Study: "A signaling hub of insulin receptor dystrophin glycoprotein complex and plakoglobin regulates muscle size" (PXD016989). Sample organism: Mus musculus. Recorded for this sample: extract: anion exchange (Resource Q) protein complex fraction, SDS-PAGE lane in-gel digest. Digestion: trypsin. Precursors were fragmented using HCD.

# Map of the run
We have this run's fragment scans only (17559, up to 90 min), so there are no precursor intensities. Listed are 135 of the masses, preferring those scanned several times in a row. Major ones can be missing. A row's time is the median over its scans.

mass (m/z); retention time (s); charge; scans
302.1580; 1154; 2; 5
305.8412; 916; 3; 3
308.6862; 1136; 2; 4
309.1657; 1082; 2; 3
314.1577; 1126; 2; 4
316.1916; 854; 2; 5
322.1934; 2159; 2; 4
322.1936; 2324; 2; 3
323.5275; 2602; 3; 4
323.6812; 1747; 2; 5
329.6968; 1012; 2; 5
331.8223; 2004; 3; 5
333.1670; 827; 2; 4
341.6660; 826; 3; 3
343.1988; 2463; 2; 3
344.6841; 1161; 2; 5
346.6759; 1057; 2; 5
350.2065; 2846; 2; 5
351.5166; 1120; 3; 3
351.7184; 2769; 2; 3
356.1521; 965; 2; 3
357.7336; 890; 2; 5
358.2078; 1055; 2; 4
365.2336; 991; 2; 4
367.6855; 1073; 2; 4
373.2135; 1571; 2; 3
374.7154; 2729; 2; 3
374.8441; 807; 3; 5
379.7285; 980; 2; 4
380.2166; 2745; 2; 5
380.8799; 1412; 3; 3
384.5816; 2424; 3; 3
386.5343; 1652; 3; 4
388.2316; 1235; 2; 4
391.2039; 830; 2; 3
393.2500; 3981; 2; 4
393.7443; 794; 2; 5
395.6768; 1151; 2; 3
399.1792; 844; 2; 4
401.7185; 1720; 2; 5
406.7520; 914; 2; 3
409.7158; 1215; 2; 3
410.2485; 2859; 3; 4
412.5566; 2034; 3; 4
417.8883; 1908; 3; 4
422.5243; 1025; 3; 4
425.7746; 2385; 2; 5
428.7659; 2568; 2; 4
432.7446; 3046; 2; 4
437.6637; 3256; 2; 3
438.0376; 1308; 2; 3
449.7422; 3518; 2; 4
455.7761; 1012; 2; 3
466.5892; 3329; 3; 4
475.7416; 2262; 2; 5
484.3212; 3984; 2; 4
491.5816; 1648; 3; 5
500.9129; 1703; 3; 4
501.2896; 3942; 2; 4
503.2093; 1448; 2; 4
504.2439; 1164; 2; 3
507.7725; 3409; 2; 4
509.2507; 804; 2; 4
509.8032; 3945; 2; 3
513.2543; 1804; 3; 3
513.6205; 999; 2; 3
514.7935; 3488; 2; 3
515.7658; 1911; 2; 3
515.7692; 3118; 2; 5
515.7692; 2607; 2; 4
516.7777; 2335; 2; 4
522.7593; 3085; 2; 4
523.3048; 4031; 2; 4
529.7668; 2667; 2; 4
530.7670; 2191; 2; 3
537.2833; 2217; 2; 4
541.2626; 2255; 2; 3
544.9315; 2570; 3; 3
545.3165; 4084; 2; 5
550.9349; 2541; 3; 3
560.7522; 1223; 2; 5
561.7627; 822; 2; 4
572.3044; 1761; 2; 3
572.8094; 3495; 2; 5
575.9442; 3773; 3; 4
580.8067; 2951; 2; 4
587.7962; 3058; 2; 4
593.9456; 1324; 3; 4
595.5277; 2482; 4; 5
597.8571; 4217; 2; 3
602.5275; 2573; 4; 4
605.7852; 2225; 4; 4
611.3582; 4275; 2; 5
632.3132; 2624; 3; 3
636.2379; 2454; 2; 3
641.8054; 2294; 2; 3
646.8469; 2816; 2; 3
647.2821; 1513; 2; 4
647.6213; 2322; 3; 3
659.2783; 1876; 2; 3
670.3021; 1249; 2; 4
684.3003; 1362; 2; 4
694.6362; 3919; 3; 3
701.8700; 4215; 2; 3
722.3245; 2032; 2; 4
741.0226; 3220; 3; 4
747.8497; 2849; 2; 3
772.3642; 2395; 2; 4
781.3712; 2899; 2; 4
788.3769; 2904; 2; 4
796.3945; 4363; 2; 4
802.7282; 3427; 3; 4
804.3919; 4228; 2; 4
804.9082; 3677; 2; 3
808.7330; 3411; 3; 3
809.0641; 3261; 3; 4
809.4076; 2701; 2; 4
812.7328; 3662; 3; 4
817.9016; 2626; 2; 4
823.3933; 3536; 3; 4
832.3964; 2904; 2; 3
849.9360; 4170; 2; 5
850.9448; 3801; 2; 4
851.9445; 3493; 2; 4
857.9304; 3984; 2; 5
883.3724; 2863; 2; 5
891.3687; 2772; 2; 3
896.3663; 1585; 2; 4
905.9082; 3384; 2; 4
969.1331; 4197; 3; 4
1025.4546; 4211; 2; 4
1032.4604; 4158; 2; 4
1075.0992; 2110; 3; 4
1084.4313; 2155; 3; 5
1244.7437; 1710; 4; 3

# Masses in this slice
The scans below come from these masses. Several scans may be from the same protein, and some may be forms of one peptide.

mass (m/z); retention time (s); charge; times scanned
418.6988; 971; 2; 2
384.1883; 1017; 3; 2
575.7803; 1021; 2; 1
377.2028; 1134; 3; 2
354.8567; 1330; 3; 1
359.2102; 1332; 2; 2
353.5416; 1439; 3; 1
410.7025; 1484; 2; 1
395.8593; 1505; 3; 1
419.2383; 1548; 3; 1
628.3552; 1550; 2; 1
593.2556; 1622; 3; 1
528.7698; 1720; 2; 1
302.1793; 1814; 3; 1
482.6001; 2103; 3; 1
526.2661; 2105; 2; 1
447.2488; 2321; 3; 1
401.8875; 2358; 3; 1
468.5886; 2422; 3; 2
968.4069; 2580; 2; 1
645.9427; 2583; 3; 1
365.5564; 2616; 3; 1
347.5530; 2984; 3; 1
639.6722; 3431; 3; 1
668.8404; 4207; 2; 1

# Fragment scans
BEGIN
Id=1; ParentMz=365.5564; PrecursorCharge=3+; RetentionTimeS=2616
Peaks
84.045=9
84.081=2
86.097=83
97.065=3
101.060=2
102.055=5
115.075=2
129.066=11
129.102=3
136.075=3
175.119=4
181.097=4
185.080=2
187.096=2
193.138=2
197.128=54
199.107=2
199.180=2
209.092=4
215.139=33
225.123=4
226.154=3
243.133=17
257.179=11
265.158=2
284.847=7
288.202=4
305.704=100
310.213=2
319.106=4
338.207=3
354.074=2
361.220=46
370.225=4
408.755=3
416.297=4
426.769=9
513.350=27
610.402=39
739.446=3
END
Putative peptide: EIIEPPKIR [0.99]
From: Myosin-binding protein C, slow-type (Mybpc1, A0A571BEN1)
Interpreted peaks: 175.119 [y1 +R], 288.202 [y2 +I], 416.297 [y3 +K], 513.350 [y4 +P], 257.179 [y4^2+], 610.402 [y5 +P], 305.704 [y5^2+], 739.446 [y6 +E], 370.225 [y6^2+], 426.769 [y7^2+ +I], 284.847 [y7^3+], 243.133 [b2 +EI], 361.220 [y6-H2O^2+], 225.123 [b2-H2O], 338.207 [b3-H2O], 102.055 [a1], 215.139 [a2], 226.154 [internal PK], 84.045 [E-H2O immonium], 84.081 [K-NH3 immonium], 86.097 [L/I immonium]

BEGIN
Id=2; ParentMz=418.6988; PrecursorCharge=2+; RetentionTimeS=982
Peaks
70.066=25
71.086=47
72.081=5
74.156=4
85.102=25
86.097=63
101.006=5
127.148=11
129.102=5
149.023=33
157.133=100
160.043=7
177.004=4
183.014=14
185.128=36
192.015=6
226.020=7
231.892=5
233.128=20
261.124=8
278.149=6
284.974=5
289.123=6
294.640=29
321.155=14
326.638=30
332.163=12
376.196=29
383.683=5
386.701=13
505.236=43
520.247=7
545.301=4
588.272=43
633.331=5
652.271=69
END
Putative peptide: AIM[Oxidation]EGSGR [0.85] / another sequence or form [0.15]
From: Myosin-binding protein C, slow-type (Mybpc1, A0A571BEN1)
Interpreted peaks: 376.196 [y4], 505.236 [y5 +E], 652.271 [y6 +M[Oxidation]], 326.638 [y6^2+], 185.128 [b2 +AI], 332.163 [b3 +M[Oxidation]], 588.272 [y6-CH4SO], 294.640 [y6-CH4SO^2+], 157.133 [a2], 386.701 [prec-CH4SO^2+], 86.097 [L/I immonium]

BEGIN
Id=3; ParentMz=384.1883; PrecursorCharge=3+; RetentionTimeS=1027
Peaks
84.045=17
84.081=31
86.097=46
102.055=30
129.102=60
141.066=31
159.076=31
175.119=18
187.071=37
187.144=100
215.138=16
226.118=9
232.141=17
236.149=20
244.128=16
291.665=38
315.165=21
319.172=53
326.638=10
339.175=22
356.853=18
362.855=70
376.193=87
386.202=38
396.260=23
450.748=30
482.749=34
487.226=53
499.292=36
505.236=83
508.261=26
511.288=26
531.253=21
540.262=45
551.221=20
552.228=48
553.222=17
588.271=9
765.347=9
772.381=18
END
Compared with scan 2, this peptide measures about 314.16 Da heavier. Recurring here: scan 2's y4, y5 and y6^2+. Moved by the same mass: scan 2's b2 to 499.292 (b5 here).
Putative peptide: ADKAIM[Oxidation]EGSGR [0.99]
From: Myosin-binding protein C, slow-type (Mybpc1, A0A571BEN1)
Interpreted peaks: 175.119 [y1 +R], 232.141 [y2 +G], 319.172 [y3 +S], 376.193 [y4 +G], 505.236 [y5 +E], 326.638 [y6^2+ +M[Oxidation]], 765.347 [y7 +I], 482.749 [y9^2+ +KA], 540.262 [y10^2+ +D], 187.071 [b2 +AD], 315.165 [b3 +K], 386.202 [b4 +A], 499.292 [b5 +I], 487.226 [y5-H2O], 588.271 [y6-CH4SO], 450.748 [y9-CH4SO^2+], 508.261 [y10-CH4SO^2+], 531.253 [y10-H2O^2+], 159.076 [a2], 362.855 [prec-CH4SO^3+], 244.128 [internal DK], 84.045 [E-H2O immonium], 84.081 [K-NH3 immonium], 86.097 [L/I immonium], 102.055 [E immonium]

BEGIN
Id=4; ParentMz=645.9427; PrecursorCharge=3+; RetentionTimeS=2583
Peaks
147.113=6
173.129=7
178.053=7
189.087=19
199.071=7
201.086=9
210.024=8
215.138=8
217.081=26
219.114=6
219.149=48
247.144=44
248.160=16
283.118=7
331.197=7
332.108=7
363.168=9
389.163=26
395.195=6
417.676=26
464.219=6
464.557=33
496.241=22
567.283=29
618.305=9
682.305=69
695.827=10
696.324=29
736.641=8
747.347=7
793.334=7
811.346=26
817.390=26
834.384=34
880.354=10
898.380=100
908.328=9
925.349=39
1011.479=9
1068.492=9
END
Putative peptide: VFAENM[Oxidation]C[Carbamidomethyl]GLSEDATM[Oxidation]TK [0.99]
From: Myosin-binding protein C, slow-type (Mybpc1, A0A571BEN1)
Interpreted peaks: 147.113 [y1 +K], 248.160 [y2 +T], 395.195 [y3 +M[Oxidation]], 496.241 [y4 +T], 567.283 [y5 +A], 682.305 [y6 +D], 811.346 [y7 +E], 898.380 [y8 +S], 1011.479 [y9 +L], 1068.492 [y10 +G], 247.144 [b2 +VF], 925.349 [b8], 331.197 [y3-CH4SO], 618.305 [y6-CH4SO], 747.347 [y7-CH4SO], 793.334 [y7-H2O], 834.384 [y8-CH4SO], 908.328 [b8-NH3], 219.149 [a2], 189.087 [internal SE-CO], 199.071 [internal SE-H2O], 201.086 [internal AE], 217.081 [internal SE], 219.114 [internal FA], 332.108 [internal SED]

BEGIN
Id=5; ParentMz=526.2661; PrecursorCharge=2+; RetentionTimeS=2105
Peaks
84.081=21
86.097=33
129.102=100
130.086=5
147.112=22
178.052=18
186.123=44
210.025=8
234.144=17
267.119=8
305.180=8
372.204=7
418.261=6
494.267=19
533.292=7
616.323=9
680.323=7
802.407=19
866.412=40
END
Putative peptide: GKWM[Oxidation]DLASK [0.99]
From: Myosin-binding protein C, slow-type (Mybpc1, A0A571BEN1)
Interpreted peaks: 147.112 [y1 +K], 234.144 [y2 +S], 305.180 [y3 +A], 418.261 [y4 +L], 533.292 [y5 +D], 680.323 [y6 +M[Oxidation]], 866.412 [y7 +W], 186.123 [b2 +GK], 372.204 [b3 +W], 129.102 [y1-H2O], 130.086 [y1-NH3], 802.407 [y7-CH4SO], 494.267 [prec-CH4SO^2+], 84.081 [K-NH3 immonium], 86.097 [L/I immonium]

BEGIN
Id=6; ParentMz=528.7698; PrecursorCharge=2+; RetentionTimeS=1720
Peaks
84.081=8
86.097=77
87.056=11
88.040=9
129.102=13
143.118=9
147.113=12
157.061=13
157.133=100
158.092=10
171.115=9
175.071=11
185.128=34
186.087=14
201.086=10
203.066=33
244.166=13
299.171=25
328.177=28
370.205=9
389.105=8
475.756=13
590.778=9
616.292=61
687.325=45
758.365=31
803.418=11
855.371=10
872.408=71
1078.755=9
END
Putative peptide: AINAAGAS[Formyl]EPK [0.85] / another sequence or form [0.15]
From: Myosin-binding protein C, slow-type (Mybpc1, A0A571BEN1)
Interpreted peaks: 147.113 [y1 +K], 244.166 [y2 +P], 616.292 [y6], 687.325 [y7 +A], 758.365 [y8 +A], 872.408 [y9 +N], 185.128 [b2 +AI], 299.171 [b3 +N], 370.205 [b4 +A], 129.102 [y1-H2O], 157.133 [a2], 158.092 [internal NA-CO], 186.087 [internal NA], 84.081 [K-NH3 immonium], 86.097 [L/I immonium], 87.056 [N immonium]

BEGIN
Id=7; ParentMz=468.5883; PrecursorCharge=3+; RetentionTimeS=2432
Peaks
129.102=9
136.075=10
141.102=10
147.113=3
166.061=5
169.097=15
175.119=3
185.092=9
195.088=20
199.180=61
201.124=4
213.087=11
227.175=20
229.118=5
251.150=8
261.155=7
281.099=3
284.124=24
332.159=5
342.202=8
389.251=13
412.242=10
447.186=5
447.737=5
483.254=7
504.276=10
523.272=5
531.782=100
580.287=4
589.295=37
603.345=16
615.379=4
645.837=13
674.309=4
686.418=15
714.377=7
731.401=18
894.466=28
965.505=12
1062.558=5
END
Putative peptide: ILDPAYQVDKGGK [0.99]
From: Myosin-binding protein C, slow-type (Mybpc1, A0A571BEN1)
Interpreted peaks: 147.113 [y1 +K], 261.155 [y3 +GG], 389.251 [y4 +K], 504.276 [y5 +D], 603.345 [y6 +V], 731.401 [y7 +Q], 894.466 [y8 +Y], 447.737 [y8^2+], 965.505 [y9 +A], 483.254 [y9^2+], 1062.558 [y10 +P], 531.782 [y10^2+], 589.295 [y11^2+ +D], 645.837 [y12^2+ +L], 227.175 [b2 +IL], 342.202 [b3 +D], 129.102 [y1-H2O], 714.377 [y7-NH3], 523.272 [y10-NH3^2+], 580.287 [y11-H2O^2+], 199.180 [a2], 141.102 [internal PA-CO], 169.097 [internal PA], 185.092 [internal DP-CO], 201.124 [internal LD-CO], 213.087 [internal DP], 229.118 [internal LD], 284.124 [internal DPA], 332.159 [internal PAY], 447.186 [internal DPAY], 674.309 [internal PAYQVD], 136.075 [Y immonium]

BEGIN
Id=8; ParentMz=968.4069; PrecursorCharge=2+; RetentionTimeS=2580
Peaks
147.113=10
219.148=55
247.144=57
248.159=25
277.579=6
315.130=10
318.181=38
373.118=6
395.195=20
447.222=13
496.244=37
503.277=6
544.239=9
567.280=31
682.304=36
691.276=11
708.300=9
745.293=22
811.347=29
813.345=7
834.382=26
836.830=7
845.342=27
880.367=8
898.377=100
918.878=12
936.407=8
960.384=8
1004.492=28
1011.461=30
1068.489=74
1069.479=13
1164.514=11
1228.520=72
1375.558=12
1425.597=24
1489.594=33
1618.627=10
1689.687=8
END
The same neutral mass as scan 4, at another charge and at about the same time. Recurring here: scan 4's y3, y4, y5, y6, y7, y8, y9 and y10.
Putative peptide: VFAENM[Oxidation]C[Carbamidomethyl]GLSEDATM[Oxidation]TK [0.99]
From: Myosin-binding protein C, slow-type (Mybpc1, A0A571BEN1)
Interpreted peaks: 147.113 [y1 +K], 248.159 [y2 +T], 395.195 [y3 +M[Oxidation]], 496.244 [y4 +T], 567.280 [y5 +A], 682.304 [y6 +D], 811.347 [y7 +E], 898.377 [y8 +S], 1011.461 [y9 +L], 1068.489 [y10 +G], 1228.520 [y11 +C[Carbamidomethyl]], 1375.558 [y12 +M[Oxidation]], 1489.594 [y13 +N], 745.293 [y13^2+], 1618.627 [y14 +E], 1689.687 [y15 +A], 845.342 [y15^2+], 918.878 [y16^2+ +F], 247.144 [b2 +VF], 318.181 [b3 +A], 447.222 [b4 +E], 708.300 [b6 +NM[Oxidation]], 834.382 [y8-CH4SO], 880.367 [y8-H2O], 1004.492 [y10-CH4SO], 1164.514 [y11-CH4SO], 1425.597 [y13-CH4SO], 813.345 [y15-CH4SO^2+], 836.830 [y15-NH3^2+], 544.239 [b5-NH3], 691.276 [b6-NH3], 219.148 [a2], 936.407 [prec-CH4SO^2+], 315.130 [internal AEN]

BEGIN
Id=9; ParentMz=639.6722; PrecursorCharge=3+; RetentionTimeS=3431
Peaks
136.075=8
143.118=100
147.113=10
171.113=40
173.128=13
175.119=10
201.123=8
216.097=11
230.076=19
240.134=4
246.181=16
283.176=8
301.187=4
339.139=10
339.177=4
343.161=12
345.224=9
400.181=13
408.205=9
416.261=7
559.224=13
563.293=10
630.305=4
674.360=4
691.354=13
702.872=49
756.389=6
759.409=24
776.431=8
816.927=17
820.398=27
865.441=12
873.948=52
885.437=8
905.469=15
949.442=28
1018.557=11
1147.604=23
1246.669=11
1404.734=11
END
Putative peptide: AVNDLGTVEIEC[Carbamidomethyl]KLEVK [0.99]
From: Myosin-binding protein C, slow-type (Mybpc1, A0A571BEN1)
Interpreted peaks: 147.113 [y1 +K], 246.181 [y2 +V], 776.431 [y6], 905.469 [y7 +E], 1018.557 [y8 +I], 1147.604 [y9 +E], 1246.669 [y10 +V], 674.360 [y11^2+ +T], 1404.734 [y12 +G], 702.872 [y12^2+], 759.409 [y13^2+ +L], 816.927 [y14^2+ +D], 873.948 [y15^2+ +N], 171.113 [b2 +AV], 400.181 [b4 +ND], 865.441 [y15-NH3^2+], 143.118 [a2], 173.128 [internal TV-CO], 201.123 [internal TV], 230.076 [internal ND], 343.161 [internal NDL]

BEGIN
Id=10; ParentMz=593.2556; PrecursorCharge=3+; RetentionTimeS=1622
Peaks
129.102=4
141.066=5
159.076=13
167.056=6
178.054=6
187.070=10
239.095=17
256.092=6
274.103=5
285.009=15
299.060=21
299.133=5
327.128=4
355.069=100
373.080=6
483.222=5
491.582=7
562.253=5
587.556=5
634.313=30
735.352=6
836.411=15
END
Putative peptide: ADSAEYSAM[Oxidation]TTGGQSSAK [0.90]
From: Myosin-binding protein C, slow-type (Mybpc1, A0A571BEN1)
Interpreted peaks: 634.313 [y7], 735.352 [y8 +T], 836.411 [y9 +T], 187.070 [b2 +AD], 274.103 [b3 +S], 129.102 [y1-H2O], 483.222 [y10-H2O^2+], 562.253 [y12-H2O^2+], 256.092 [b3-H2O], 327.128 [b4-H2O], 159.076 [a2]

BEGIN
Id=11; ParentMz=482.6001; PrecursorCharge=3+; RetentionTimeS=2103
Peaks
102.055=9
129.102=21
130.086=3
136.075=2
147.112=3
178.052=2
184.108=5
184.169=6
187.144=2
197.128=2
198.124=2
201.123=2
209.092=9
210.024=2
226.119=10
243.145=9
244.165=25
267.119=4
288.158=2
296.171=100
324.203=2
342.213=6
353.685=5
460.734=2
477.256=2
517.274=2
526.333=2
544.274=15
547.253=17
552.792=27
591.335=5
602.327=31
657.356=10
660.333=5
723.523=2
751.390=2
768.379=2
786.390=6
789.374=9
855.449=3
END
Putative peptide: NKVAIVDDPRYR [0.99]
From: Myosin-binding protein C, slow-type (Mybpc1, A0A571BEN1)
Interpreted peaks: 591.335 [y4], 296.171 [y4^2+], 353.685 [y5^2+ +D], 460.734 [y7^2+ +VD], 517.274 [y8^2+ +I], 552.792 [y9^2+ +A], 602.327 [y10^2+ +V], 243.145 [b2 +NK], 342.213 [b3 +V], 526.333 [b5 +AI], 855.449 [b8 +VDD], 477.256 [y3-NH3], 544.274 [y9-NH3^2+], 226.119 [b2-NH3], 324.203 [b3-H2O], 198.124 [b4-H2O^2+], 136.075 [Y immonium]

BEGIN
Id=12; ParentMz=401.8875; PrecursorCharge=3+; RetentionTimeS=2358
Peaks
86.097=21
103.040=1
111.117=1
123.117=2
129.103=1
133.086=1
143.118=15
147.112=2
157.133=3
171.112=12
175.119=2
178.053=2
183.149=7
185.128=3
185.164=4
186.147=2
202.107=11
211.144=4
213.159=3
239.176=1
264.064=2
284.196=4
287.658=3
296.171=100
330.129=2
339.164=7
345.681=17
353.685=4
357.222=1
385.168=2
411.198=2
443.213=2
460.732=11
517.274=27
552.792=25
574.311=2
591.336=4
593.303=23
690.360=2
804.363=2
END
Against scan 11, the neutral mass is about 242.14 Da lighter. The peaks in common include scan 11's y4, y4^2+, y5^2+, y7^2+, y8^2+ and y9^2+. Moved by the same mass: scan 11's b5 to 284.196 (b3 here).
Putative peptide: VAIVDDPRYR [0.99]
From: Myosin-binding protein C, slow-type (Mybpc1, A0A571BEN1)
Interpreted peaks: 175.119 [y1 +R], 591.336 [y4 +PRY], 296.171 [y4^2+], 353.685 [y5^2+ +D], 411.198 [y6^2+ +D], 460.732 [y7^2+ +V], 517.274 [y8^2+ +I], 552.792 [y9^2+ +A], 171.112 [b2 +VA], 284.196 [b3 +I], 574.311 [y4-NH3], 287.658 [y4-NH3^2+], 804.363 [y6-NH3], 143.118 [a2], 157.133 [internal AI-CO], 185.128 [internal AI], 185.164 [internal IV-CO], 213.159 [internal IV], 330.129 [internal VDD], 443.213 [internal IVDD], 86.097 [L/I immonium]

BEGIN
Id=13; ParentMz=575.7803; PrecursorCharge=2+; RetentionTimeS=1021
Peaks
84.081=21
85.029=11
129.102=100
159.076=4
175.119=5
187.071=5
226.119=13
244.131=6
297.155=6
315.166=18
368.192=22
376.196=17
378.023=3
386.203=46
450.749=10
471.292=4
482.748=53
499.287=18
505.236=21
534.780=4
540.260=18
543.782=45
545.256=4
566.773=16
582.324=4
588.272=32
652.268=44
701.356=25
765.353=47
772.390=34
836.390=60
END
Same neutral mass as scan 3, at another charge and at about the same time. Recurring here: scan 3's b4, b5, y1, y4, y5, y7, y9^2+ and y10^2+.
Putative peptide: ADKAIM[Oxidation]EGSGR [0.99]
From: Myosin-binding protein C, slow-type (Mybpc1, A0A571BEN1)
Interpreted peaks: 175.119 [y1 +R], 376.196 [y4 +GSG], 505.236 [y5 +E], 652.268 [y6 +M[Oxidation]], 765.353 [y7 +I], 836.390 [y8 +A], 482.748 [y9^2+ +K], 540.260 [y10^2+ +D], 187.071 [b2 +AD], 315.166 [b3 +K], 386.203 [b4 +A], 499.287 [b5 +I], 588.272 [y6-CH4SO], 701.356 [y7-CH4SO], 772.390 [y8-CH4SO], 450.749 [y9-CH4SO^2+], 297.155 [b3-H2O], 368.192 [b4-H2O], 582.324 [b6-CH4SO], 159.076 [a2], 471.292 [a5], 543.782 [prec-CH4SO^2+], 566.773 [prec-H2O^2+], 244.131 [internal DK], 84.081 [K-NH3 immonium]

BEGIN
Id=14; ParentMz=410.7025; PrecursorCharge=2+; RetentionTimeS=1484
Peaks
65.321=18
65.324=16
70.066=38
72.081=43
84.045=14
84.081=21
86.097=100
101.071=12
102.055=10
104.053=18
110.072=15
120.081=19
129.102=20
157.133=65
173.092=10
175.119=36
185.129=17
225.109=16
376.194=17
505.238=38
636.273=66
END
Relative to scan 2, the neutral mass is about 15.99 Da lighter. Shared peaks include scan 2's b2, y4 and y5. Shifted by that mass: that scan's y6 to 636.273.
Putative peptide: AIMEGSGR [0.95]
From: Myosin-binding protein C, slow-type (Mybpc1, A0A571BEN1)
Interpreted peaks: 175.119 [y1 +R], 376.194 [y4 +GSG], 505.238 [y5 +E], 636.273 [y6 +M], 185.129 [b2 +AI], 157.133 [a2], 84.045 [E-H2O immonium], 86.097 [L/I immonium], 102.055 [E immonium], 104.053 [M immonium]

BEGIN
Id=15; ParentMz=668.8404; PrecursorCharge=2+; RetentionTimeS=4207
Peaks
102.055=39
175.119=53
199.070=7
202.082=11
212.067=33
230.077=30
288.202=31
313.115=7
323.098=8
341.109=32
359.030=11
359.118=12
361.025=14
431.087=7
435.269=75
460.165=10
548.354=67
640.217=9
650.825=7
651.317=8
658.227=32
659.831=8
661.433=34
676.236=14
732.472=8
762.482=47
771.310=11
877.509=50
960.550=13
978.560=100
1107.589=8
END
Putative peptide: [Formyl]-NSETDTIIFIR [0.90]
From: Myosin-binding protein C, slow-type (Mybpc1, A0A571BEN1)
Interpreted peaks: 175.119 [y1 +R], 288.202 [y2 +I], 435.269 [y3 +F], 548.354 [y4 +I], 661.433 [y5 +I], 762.482 [y6 +T], 877.509 [y7 +D], 978.560 [y8 +T], 1107.589 [y9 +E], 230.077 [b2 +[Formyl]-NS], 359.118 [b3 +E], 460.165 [b4 +T], 676.236 [b6 +DT], 960.550 [y8-H2O], 212.067 [b2-H2O], 341.109 [b3-H2O], 658.227 [b6-H2O], 771.310 [b7-H2O], 202.082 [a2], 659.831 [prec-H2O^2+], 102.055 [E immonium]

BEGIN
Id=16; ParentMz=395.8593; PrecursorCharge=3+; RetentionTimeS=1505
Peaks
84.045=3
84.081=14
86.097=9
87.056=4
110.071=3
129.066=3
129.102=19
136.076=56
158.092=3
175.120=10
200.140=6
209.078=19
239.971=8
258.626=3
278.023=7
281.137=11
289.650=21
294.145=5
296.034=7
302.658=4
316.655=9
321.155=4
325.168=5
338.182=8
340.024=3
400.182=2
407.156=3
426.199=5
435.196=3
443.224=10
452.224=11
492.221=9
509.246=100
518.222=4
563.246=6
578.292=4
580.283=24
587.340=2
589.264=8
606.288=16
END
Putative peptide: AKENYAGNYR [0.98]
From: Myosin-binding protein C, slow-type (Mybpc1, A0A571BEN1)
Interpreted peaks: 175.120 [y1 +R], 338.182 [y2 +Y], 452.224 [y3 +N], 509.246 [y4 +G], 580.283 [y5 +A], 200.140 [b2 +AK], 443.224 [b4 +EN], 606.288 [b5 +Y], 158.092 [y1-NH3], 321.155 [y2-NH3], 435.196 [y3-NH3], 492.221 [y4-NH3], 426.199 [b4-NH3], 589.264 [b5-NH3], 578.292 [a5], 129.066 [internal AG], 407.156 [internal ENY], 84.045 [E-H2O immonium], 84.081 [K-NH3 immonium], 87.056 [N immonium], 136.076 [Y immonium]

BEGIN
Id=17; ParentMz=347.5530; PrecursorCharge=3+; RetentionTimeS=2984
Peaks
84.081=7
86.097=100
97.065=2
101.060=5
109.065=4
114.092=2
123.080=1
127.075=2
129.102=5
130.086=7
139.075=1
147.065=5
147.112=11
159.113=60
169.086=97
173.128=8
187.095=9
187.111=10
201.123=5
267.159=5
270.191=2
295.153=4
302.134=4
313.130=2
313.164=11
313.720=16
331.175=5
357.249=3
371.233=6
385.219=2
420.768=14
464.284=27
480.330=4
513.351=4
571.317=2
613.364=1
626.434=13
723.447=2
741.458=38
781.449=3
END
Putative peptide: LSVDLRPLK [0.99]
From: Myosin-binding protein C, slow-type (Mybpc1, A0A571BEN1)
Interpreted peaks: 147.112 [y1 +K], 357.249 [y3 +PL], 513.351 [y4 +R], 626.434 [y5 +L], 313.720 [y5^2+], 741.458 [y6 +D], 371.233 [y6^2+], 420.768 [y7^2+ +V], 464.284 [y8^2+ +S], 201.123 [b2 +LS], 781.449 [b7], 129.102 [y1-H2O], 130.086 [y1-NH3], 723.447 [y6-H2O], 173.128 [a2], 270.191 [internal LR], 302.134 [internal SVD], 385.219 [internal DLR], 480.330 [internal LRPL], 84.081 [K-NH3 immonium], 86.097 [L/I immonium]

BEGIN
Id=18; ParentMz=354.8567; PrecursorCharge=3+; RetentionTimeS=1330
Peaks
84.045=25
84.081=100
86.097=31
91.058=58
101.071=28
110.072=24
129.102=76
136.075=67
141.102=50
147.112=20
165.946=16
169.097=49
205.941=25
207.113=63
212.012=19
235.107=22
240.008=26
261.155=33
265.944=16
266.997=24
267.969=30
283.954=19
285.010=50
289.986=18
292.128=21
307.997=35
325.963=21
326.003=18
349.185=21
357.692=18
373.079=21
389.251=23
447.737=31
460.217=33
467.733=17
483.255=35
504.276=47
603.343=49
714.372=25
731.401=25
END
Compared with scan 7, this peptide measures about 341.19 Da lighter. The peaks in common include scan 7's y1, y3, y4, y5, y6, y7, y8^2+ and y9^2+.
Putative peptide: PAYQVDKGGK [0.99]
From: Myosin-binding protein C, slow-type (Mybpc1, A0A571BEN1)
Interpreted peaks: 147.112 [y1 +K], 261.155 [y3 +GG], 389.251 [y4 +K], 504.276 [y5 +D], 603.343 [y6 +V], 731.401 [y7 +Q], 447.737 [y8^2+ +Y], 483.255 [y9^2+ +A], 169.097 [b2 +PA], 460.217 [b4 +YQ], 129.102 [y1-H2O], 714.372 [y7-NH3], 357.692 [y7-NH3^2+], 141.102 [a2], 349.185 [prec-NH3^3+], 84.045 [Q-NH3 immonium], 84.081 [K-NH3 immonium], 101.071 [Q immonium], 136.075 [Y immonium]

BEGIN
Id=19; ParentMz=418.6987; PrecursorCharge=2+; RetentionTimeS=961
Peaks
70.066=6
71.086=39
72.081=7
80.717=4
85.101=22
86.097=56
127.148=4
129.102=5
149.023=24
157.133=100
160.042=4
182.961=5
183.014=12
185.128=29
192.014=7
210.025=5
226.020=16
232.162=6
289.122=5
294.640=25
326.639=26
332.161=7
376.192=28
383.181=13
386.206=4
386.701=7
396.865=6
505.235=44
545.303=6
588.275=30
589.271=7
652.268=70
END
Same precursor as scan 2 and at about the same time. Shared peaks include scan 2's b2, b3, y4, y5, y6 and y6^2+.
Putative peptide: AIM[Oxidation]EGSGR [0.90]
From: Myosin-binding protein C, slow-type (Mybpc1, A0A571BEN1)
Interpreted peaks: 376.192 [y4], 505.235 [y5 +E], 652.268 [y6 +M[Oxidation]], 326.639 [y6^2+], 383.181 [y7^2+ +I], 185.128 [b2 +AI], 332.161 [b3 +M[Oxidation]], 588.275 [y6-CH4SO], 294.640 [y6-CH4SO^2+], 157.133 [a2], 386.701 [prec-CH4SO^2+], 86.097 [L/I immonium]

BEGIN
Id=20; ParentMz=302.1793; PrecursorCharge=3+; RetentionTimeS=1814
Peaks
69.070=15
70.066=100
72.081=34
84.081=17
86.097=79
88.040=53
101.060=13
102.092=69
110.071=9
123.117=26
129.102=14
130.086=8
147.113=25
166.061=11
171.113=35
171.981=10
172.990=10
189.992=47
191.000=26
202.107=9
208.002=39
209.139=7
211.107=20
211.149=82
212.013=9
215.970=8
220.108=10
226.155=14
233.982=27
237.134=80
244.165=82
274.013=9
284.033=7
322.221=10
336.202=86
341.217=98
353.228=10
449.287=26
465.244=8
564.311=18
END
Putative peptide: VHVIDPPK [0.99]
From: Myosin-binding protein C, slow-type (Mybpc1, A0A571BEN1)
Interpreted peaks: 147.113 [y1 +K], 244.165 [y2 +P], 341.217 [y3 +P], 171.113 [y3^2+], 237.134 [b2 +VH], 336.202 [b3 +V], 449.287 [b4 +I], 564.311 [b5 +D], 129.102 [y1-H2O], 130.086 [y1-NH3], 226.155 [y2-H2O], 209.139 [a2], 465.244 [internal HVID], 70.066 [P immonium], 72.081 [V immonium], 84.081 [K-NH3 immonium], 86.097 [L/I immonium], 88.040 [D immonium], 110.071 [H immonium]

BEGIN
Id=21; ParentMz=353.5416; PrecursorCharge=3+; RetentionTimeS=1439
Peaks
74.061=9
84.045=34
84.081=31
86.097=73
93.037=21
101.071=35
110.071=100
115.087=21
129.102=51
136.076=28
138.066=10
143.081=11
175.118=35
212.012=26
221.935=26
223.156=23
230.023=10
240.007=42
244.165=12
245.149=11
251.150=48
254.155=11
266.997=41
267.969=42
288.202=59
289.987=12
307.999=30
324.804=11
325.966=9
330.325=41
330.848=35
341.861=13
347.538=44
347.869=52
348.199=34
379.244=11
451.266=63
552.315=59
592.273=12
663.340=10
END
Putative peptide: HLKQTYIR [0.99]
From: Myosin-binding protein C, slow-type (Mybpc1, A0A571BEN1)
Interpreted peaks: 175.118 [y1 +R], 288.202 [y2 +I], 451.266 [y3 +Y], 552.315 [y4 +T], 251.150 [b2 +HL], 379.244 [b3 +K], 254.155 [b4^2+ +Q], 663.340 [y5-NH3], 245.149 [b4-H2O^2+], 223.156 [a2], 347.538 [prec-H2O^3+], 347.869 [prec-NH3^3+], 74.061 [T immonium], 84.045 [Q-NH3 immonium], 84.081 [K-NH3 immonium], 86.097 [L/I immonium], 101.071 [Q immonium], 110.071 [H immonium], 136.076 [Y immonium]

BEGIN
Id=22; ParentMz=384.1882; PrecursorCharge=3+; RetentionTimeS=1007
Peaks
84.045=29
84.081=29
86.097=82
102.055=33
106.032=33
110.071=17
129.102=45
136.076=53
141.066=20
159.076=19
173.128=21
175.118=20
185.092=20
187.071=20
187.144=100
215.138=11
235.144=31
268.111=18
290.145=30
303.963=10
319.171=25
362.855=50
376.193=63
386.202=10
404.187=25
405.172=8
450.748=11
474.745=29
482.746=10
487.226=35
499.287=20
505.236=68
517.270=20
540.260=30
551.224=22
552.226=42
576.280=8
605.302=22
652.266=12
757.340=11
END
The same precursor as scan 3 and at about the same time. Shared peaks include scan 3's b4, b5, y1, y3, y4, y5, y9^2+ and y10^2+.
Putative peptide: ADKAIM[Oxidation]EGSGR [0.99]
From: Myosin-binding protein C, slow-type (Mybpc1, A0A571BEN1)
Interpreted peaks: 175.118 [y1 +R], 319.171 [y3 +SG], 376.193 [y4 +G], 505.236 [y5 +E], 652.266 [y6 +M[Oxidation]], 482.746 [y9^2+ +KAI], 540.260 [y10^2+ +D], 187.071 [b2 +AD], 386.202 [b4 +KA], 499.287 [b5 +I], 487.226 [y5-H2O], 450.748 [y9-CH4SO^2+], 185.092 [b4-NH3^2+], 159.076 [a2], 362.855 [prec-CH4SO^3+], 84.045 [E-H2O immonium], 84.081 [K-NH3 immonium], 86.097 [L/I immonium], 102.055 [E immonium]

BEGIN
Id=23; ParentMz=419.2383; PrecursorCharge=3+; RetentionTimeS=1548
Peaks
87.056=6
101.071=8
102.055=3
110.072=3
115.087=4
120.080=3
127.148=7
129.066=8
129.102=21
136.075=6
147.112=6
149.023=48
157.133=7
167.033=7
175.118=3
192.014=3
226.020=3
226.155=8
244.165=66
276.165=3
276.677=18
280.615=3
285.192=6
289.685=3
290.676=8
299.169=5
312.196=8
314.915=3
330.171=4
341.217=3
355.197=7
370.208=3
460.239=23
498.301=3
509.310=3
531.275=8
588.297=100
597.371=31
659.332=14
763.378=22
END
Putative peptide: VKAINAAGASEPK [0.99]
From: Myosin-binding protein C, slow-type (Mybpc1, A0A571BEN1)
Interpreted peaks: 147.112 [y1 +K], 244.165 [y2 +P], 460.239 [y4 +SE], 531.275 [y5 +A], 588.297 [y6 +G], 659.332 [y7 +A], 330.171 [y7^2+], 597.371 [b6], 129.102 [y1-H2O], 226.155 [y2-H2O], 355.197 [y3-H2O], 509.310 [b5-NH3], 290.676 [b6-NH3^2+], 101.071 [internal AG-CO], 129.066 [internal AG], 299.169 [internal AIN], 370.208 [internal AINA], 87.056 [N immonium], 102.055 [E immonium]

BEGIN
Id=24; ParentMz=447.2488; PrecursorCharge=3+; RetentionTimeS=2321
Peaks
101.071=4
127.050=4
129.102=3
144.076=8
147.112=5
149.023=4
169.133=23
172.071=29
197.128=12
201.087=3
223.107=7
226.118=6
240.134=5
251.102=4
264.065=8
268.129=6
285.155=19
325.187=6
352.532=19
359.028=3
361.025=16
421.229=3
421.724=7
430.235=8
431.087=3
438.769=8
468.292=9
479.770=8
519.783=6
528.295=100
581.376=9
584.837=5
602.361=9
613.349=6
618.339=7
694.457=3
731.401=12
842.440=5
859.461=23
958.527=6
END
Putative peptide: NGLPVQEGERLK [0.99]
From: Myosin-binding protein C, slow-type (Mybpc1, A0A571BEN1)
Interpreted peaks: 147.112 [y1 +K], 602.361 [y5], 731.401 [y6 +E], 859.461 [y7 +Q], 430.235 [y7^2+], 958.527 [y8 +V], 479.770 [y8^2+], 528.295 [y9^2+ +P], 352.532 [y9^3+], 584.837 [y10^2+ +L], 613.349 [y11^2+ +G], 172.071 [b2 +NG], 285.155 [b3 +L], 129.102 [y1-H2O], 842.440 [y7-NH3], 421.229 [y7-H2O^2+], 421.724 [y7-NH3^2+], 519.783 [y9-NH3^2+], 268.129 [b3-NH3], 144.076 [a2], 169.133 [internal PV-CO], 197.128 [internal PV], 325.187 [internal PVQ], 101.071 [Q immonium]

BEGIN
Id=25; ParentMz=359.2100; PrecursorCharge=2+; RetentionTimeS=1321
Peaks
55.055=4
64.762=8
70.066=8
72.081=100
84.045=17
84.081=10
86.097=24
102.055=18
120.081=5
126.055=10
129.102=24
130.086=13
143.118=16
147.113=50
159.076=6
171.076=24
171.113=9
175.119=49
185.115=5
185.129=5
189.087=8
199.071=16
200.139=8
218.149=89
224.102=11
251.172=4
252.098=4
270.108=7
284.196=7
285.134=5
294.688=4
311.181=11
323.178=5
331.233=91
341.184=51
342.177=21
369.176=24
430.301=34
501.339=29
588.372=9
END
Putative peptide: ESAVIAK [0.99]
From: Myosin-binding protein C, slow-type (Mybpc1, A0A571BEN1)
Interpreted peaks: 147.113 [y1 +K], 218.149 [y2 +A], 331.233 [y3 +I], 430.301 [y4 +V], 501.339 [y5 +A], 251.172 [y5^2+], 588.372 [y6 +S], 294.688 [y6^2+], 129.102 [y1-H2O], 130.086 [y1-NH3], 200.139 [y2-H2O], 199.071 [b2-H2O], 270.108 [b3-H2O], 369.176 [b4-H2O], 102.055 [a1], 189.087 [a2], 143.118 [internal AV-CO], 159.076 [internal SA], 171.113 [internal AV], 185.129 [internal IA], 284.196 [internal AVI], 72.081 [V immonium], 84.045 [E-H2O immonium], 84.081 [K-NH3 immonium], 86.097 [L/I immonium]

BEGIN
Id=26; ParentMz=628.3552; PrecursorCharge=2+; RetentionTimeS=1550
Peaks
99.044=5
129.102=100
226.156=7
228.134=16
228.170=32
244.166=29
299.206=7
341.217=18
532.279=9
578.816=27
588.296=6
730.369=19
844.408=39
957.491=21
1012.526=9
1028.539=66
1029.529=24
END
Putative peptide: VKAINAAGASEPK [0.99]
From: Myosin-binding protein C, slow-type (Mybpc1, A0A571BEN1)
Interpreted peaks: 244.166 [y2 +PK], 588.296 [y6], 730.369 [y8 +AA], 844.408 [y9 +N], 957.491 [y10 +I], 1028.539 [y11 +A], 578.816 [y12^2+ +K], 228.170 [b2 +VK], 299.206 [b3 +A], 1012.526 [b11], 129.102 [y1-H2O], 226.156 [y2-H2O], 228.134 [internal IN]

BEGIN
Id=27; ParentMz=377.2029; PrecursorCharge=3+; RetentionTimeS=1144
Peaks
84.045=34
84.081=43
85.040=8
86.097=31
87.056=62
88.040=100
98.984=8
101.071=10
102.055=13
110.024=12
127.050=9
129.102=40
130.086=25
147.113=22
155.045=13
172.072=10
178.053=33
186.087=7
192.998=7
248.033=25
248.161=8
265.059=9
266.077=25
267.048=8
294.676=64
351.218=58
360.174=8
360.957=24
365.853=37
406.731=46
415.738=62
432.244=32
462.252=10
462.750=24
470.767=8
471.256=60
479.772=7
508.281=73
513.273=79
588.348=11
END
Putative peptide: NGQEIRPSTK [0.99]
From: Myosin-binding protein C, slow-type (Mybpc1, A0A571BEN1)
Interpreted peaks: 147.113 [y1 +K], 248.161 [y2 +T], 432.244 [y4 +PS], 588.348 [y5 +R], 294.676 [y5^2+], 351.218 [y6^2+ +I], 415.738 [y7^2+ +E], 479.772 [y8^2+ +Q], 508.281 [y9^2+ +G], 172.072 [b2 +NG], 129.102 [y1-H2O], 130.086 [y1-NH3], 406.731 [y7-H2O^2+], 470.767 [y8-H2O^2+], 471.256 [y8-NH3^2+], 155.045 [b2-NH3], 87.056 [a1], 186.087 [internal GQ], 84.045 [E-H2O immonium], 84.081 [K-NH3 immonium], 86.097 [L/I immonium], 101.071 [Q immonium], 102.055 [E immonium]

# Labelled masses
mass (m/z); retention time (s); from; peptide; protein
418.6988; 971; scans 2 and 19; AIM[Oxidation]EGSGR; Mybpc1
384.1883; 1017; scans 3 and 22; ADKAIM[Oxidation]EGSGR; Mybpc1
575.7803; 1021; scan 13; ADKAIM[Oxidation]EGSGR; Mybpc1
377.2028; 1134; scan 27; NGQEIRPSTK; Mybpc1
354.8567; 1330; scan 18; PAYQVDKGGK; Mybpc1
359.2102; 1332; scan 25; ESAVIAK; Mybpc1
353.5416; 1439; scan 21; HLKQTYIR; Mybpc1
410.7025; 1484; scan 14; AIMEGSGR; Mybpc1
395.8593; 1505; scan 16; AKENYAGNYR; Mybpc1
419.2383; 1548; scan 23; VKAINAAGASEPK; Mybpc1
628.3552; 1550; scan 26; VKAINAAGASEPK; Mybpc1
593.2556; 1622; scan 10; ADSAEYSAM[Oxidation]TTGGQSSAK; Mybpc1
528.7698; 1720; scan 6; AINAAGAS[Formyl]EPK; Mybpc1
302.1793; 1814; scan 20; VHVIDPPK; Mybpc1
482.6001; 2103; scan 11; NKVAIVDDPRYR; Mybpc1
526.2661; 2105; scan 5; GKWM[Oxidation]DLASK; Mybpc1
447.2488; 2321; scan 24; NGLPVQEGERLK; Mybpc1
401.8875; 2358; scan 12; VAIVDDPRYR; Mybpc1
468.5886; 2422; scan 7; ILDPAYQVDKGGK; Mybpc1
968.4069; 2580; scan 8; VFAENM[Oxidation]C[Carbamidomethyl]GLSEDATM[Oxidation]TK; Mybpc1
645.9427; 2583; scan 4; VFAENM[Oxidation]C[Carbamidomethyl]GLSEDATM[Oxidation]TK; Mybpc1
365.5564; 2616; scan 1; EIIEPPKIR; Mybpc1
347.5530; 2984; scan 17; LSVDLRPLK; Mybpc1
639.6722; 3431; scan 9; AVNDLGTVEIEC[Carbamidomethyl]KLEVK; Mybpc1
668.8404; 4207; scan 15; [Formyl]-NSETDTIIFIR; Mybpc1

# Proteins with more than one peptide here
- Scans 1, 2, 3, 4, 5, 6, 7, 8, 9, 10, 11, 12, 13, 14, 15, 16, 17, 18, 19, 20, 21, 22, 23, 24, 25, 26 and 27: 21 peptides of Myosin-binding protein C, slow-type (Mybpc1, A0A571BEN1). These scans cover residues 84-92, 119-128, 244-256, 275-284, 395-421, 454-465, 503-510, 549-559, 779-791, 801-809, 813-820, 858-868, 974-997, 1052-1063 and 1090-1106 of its 1139 residues.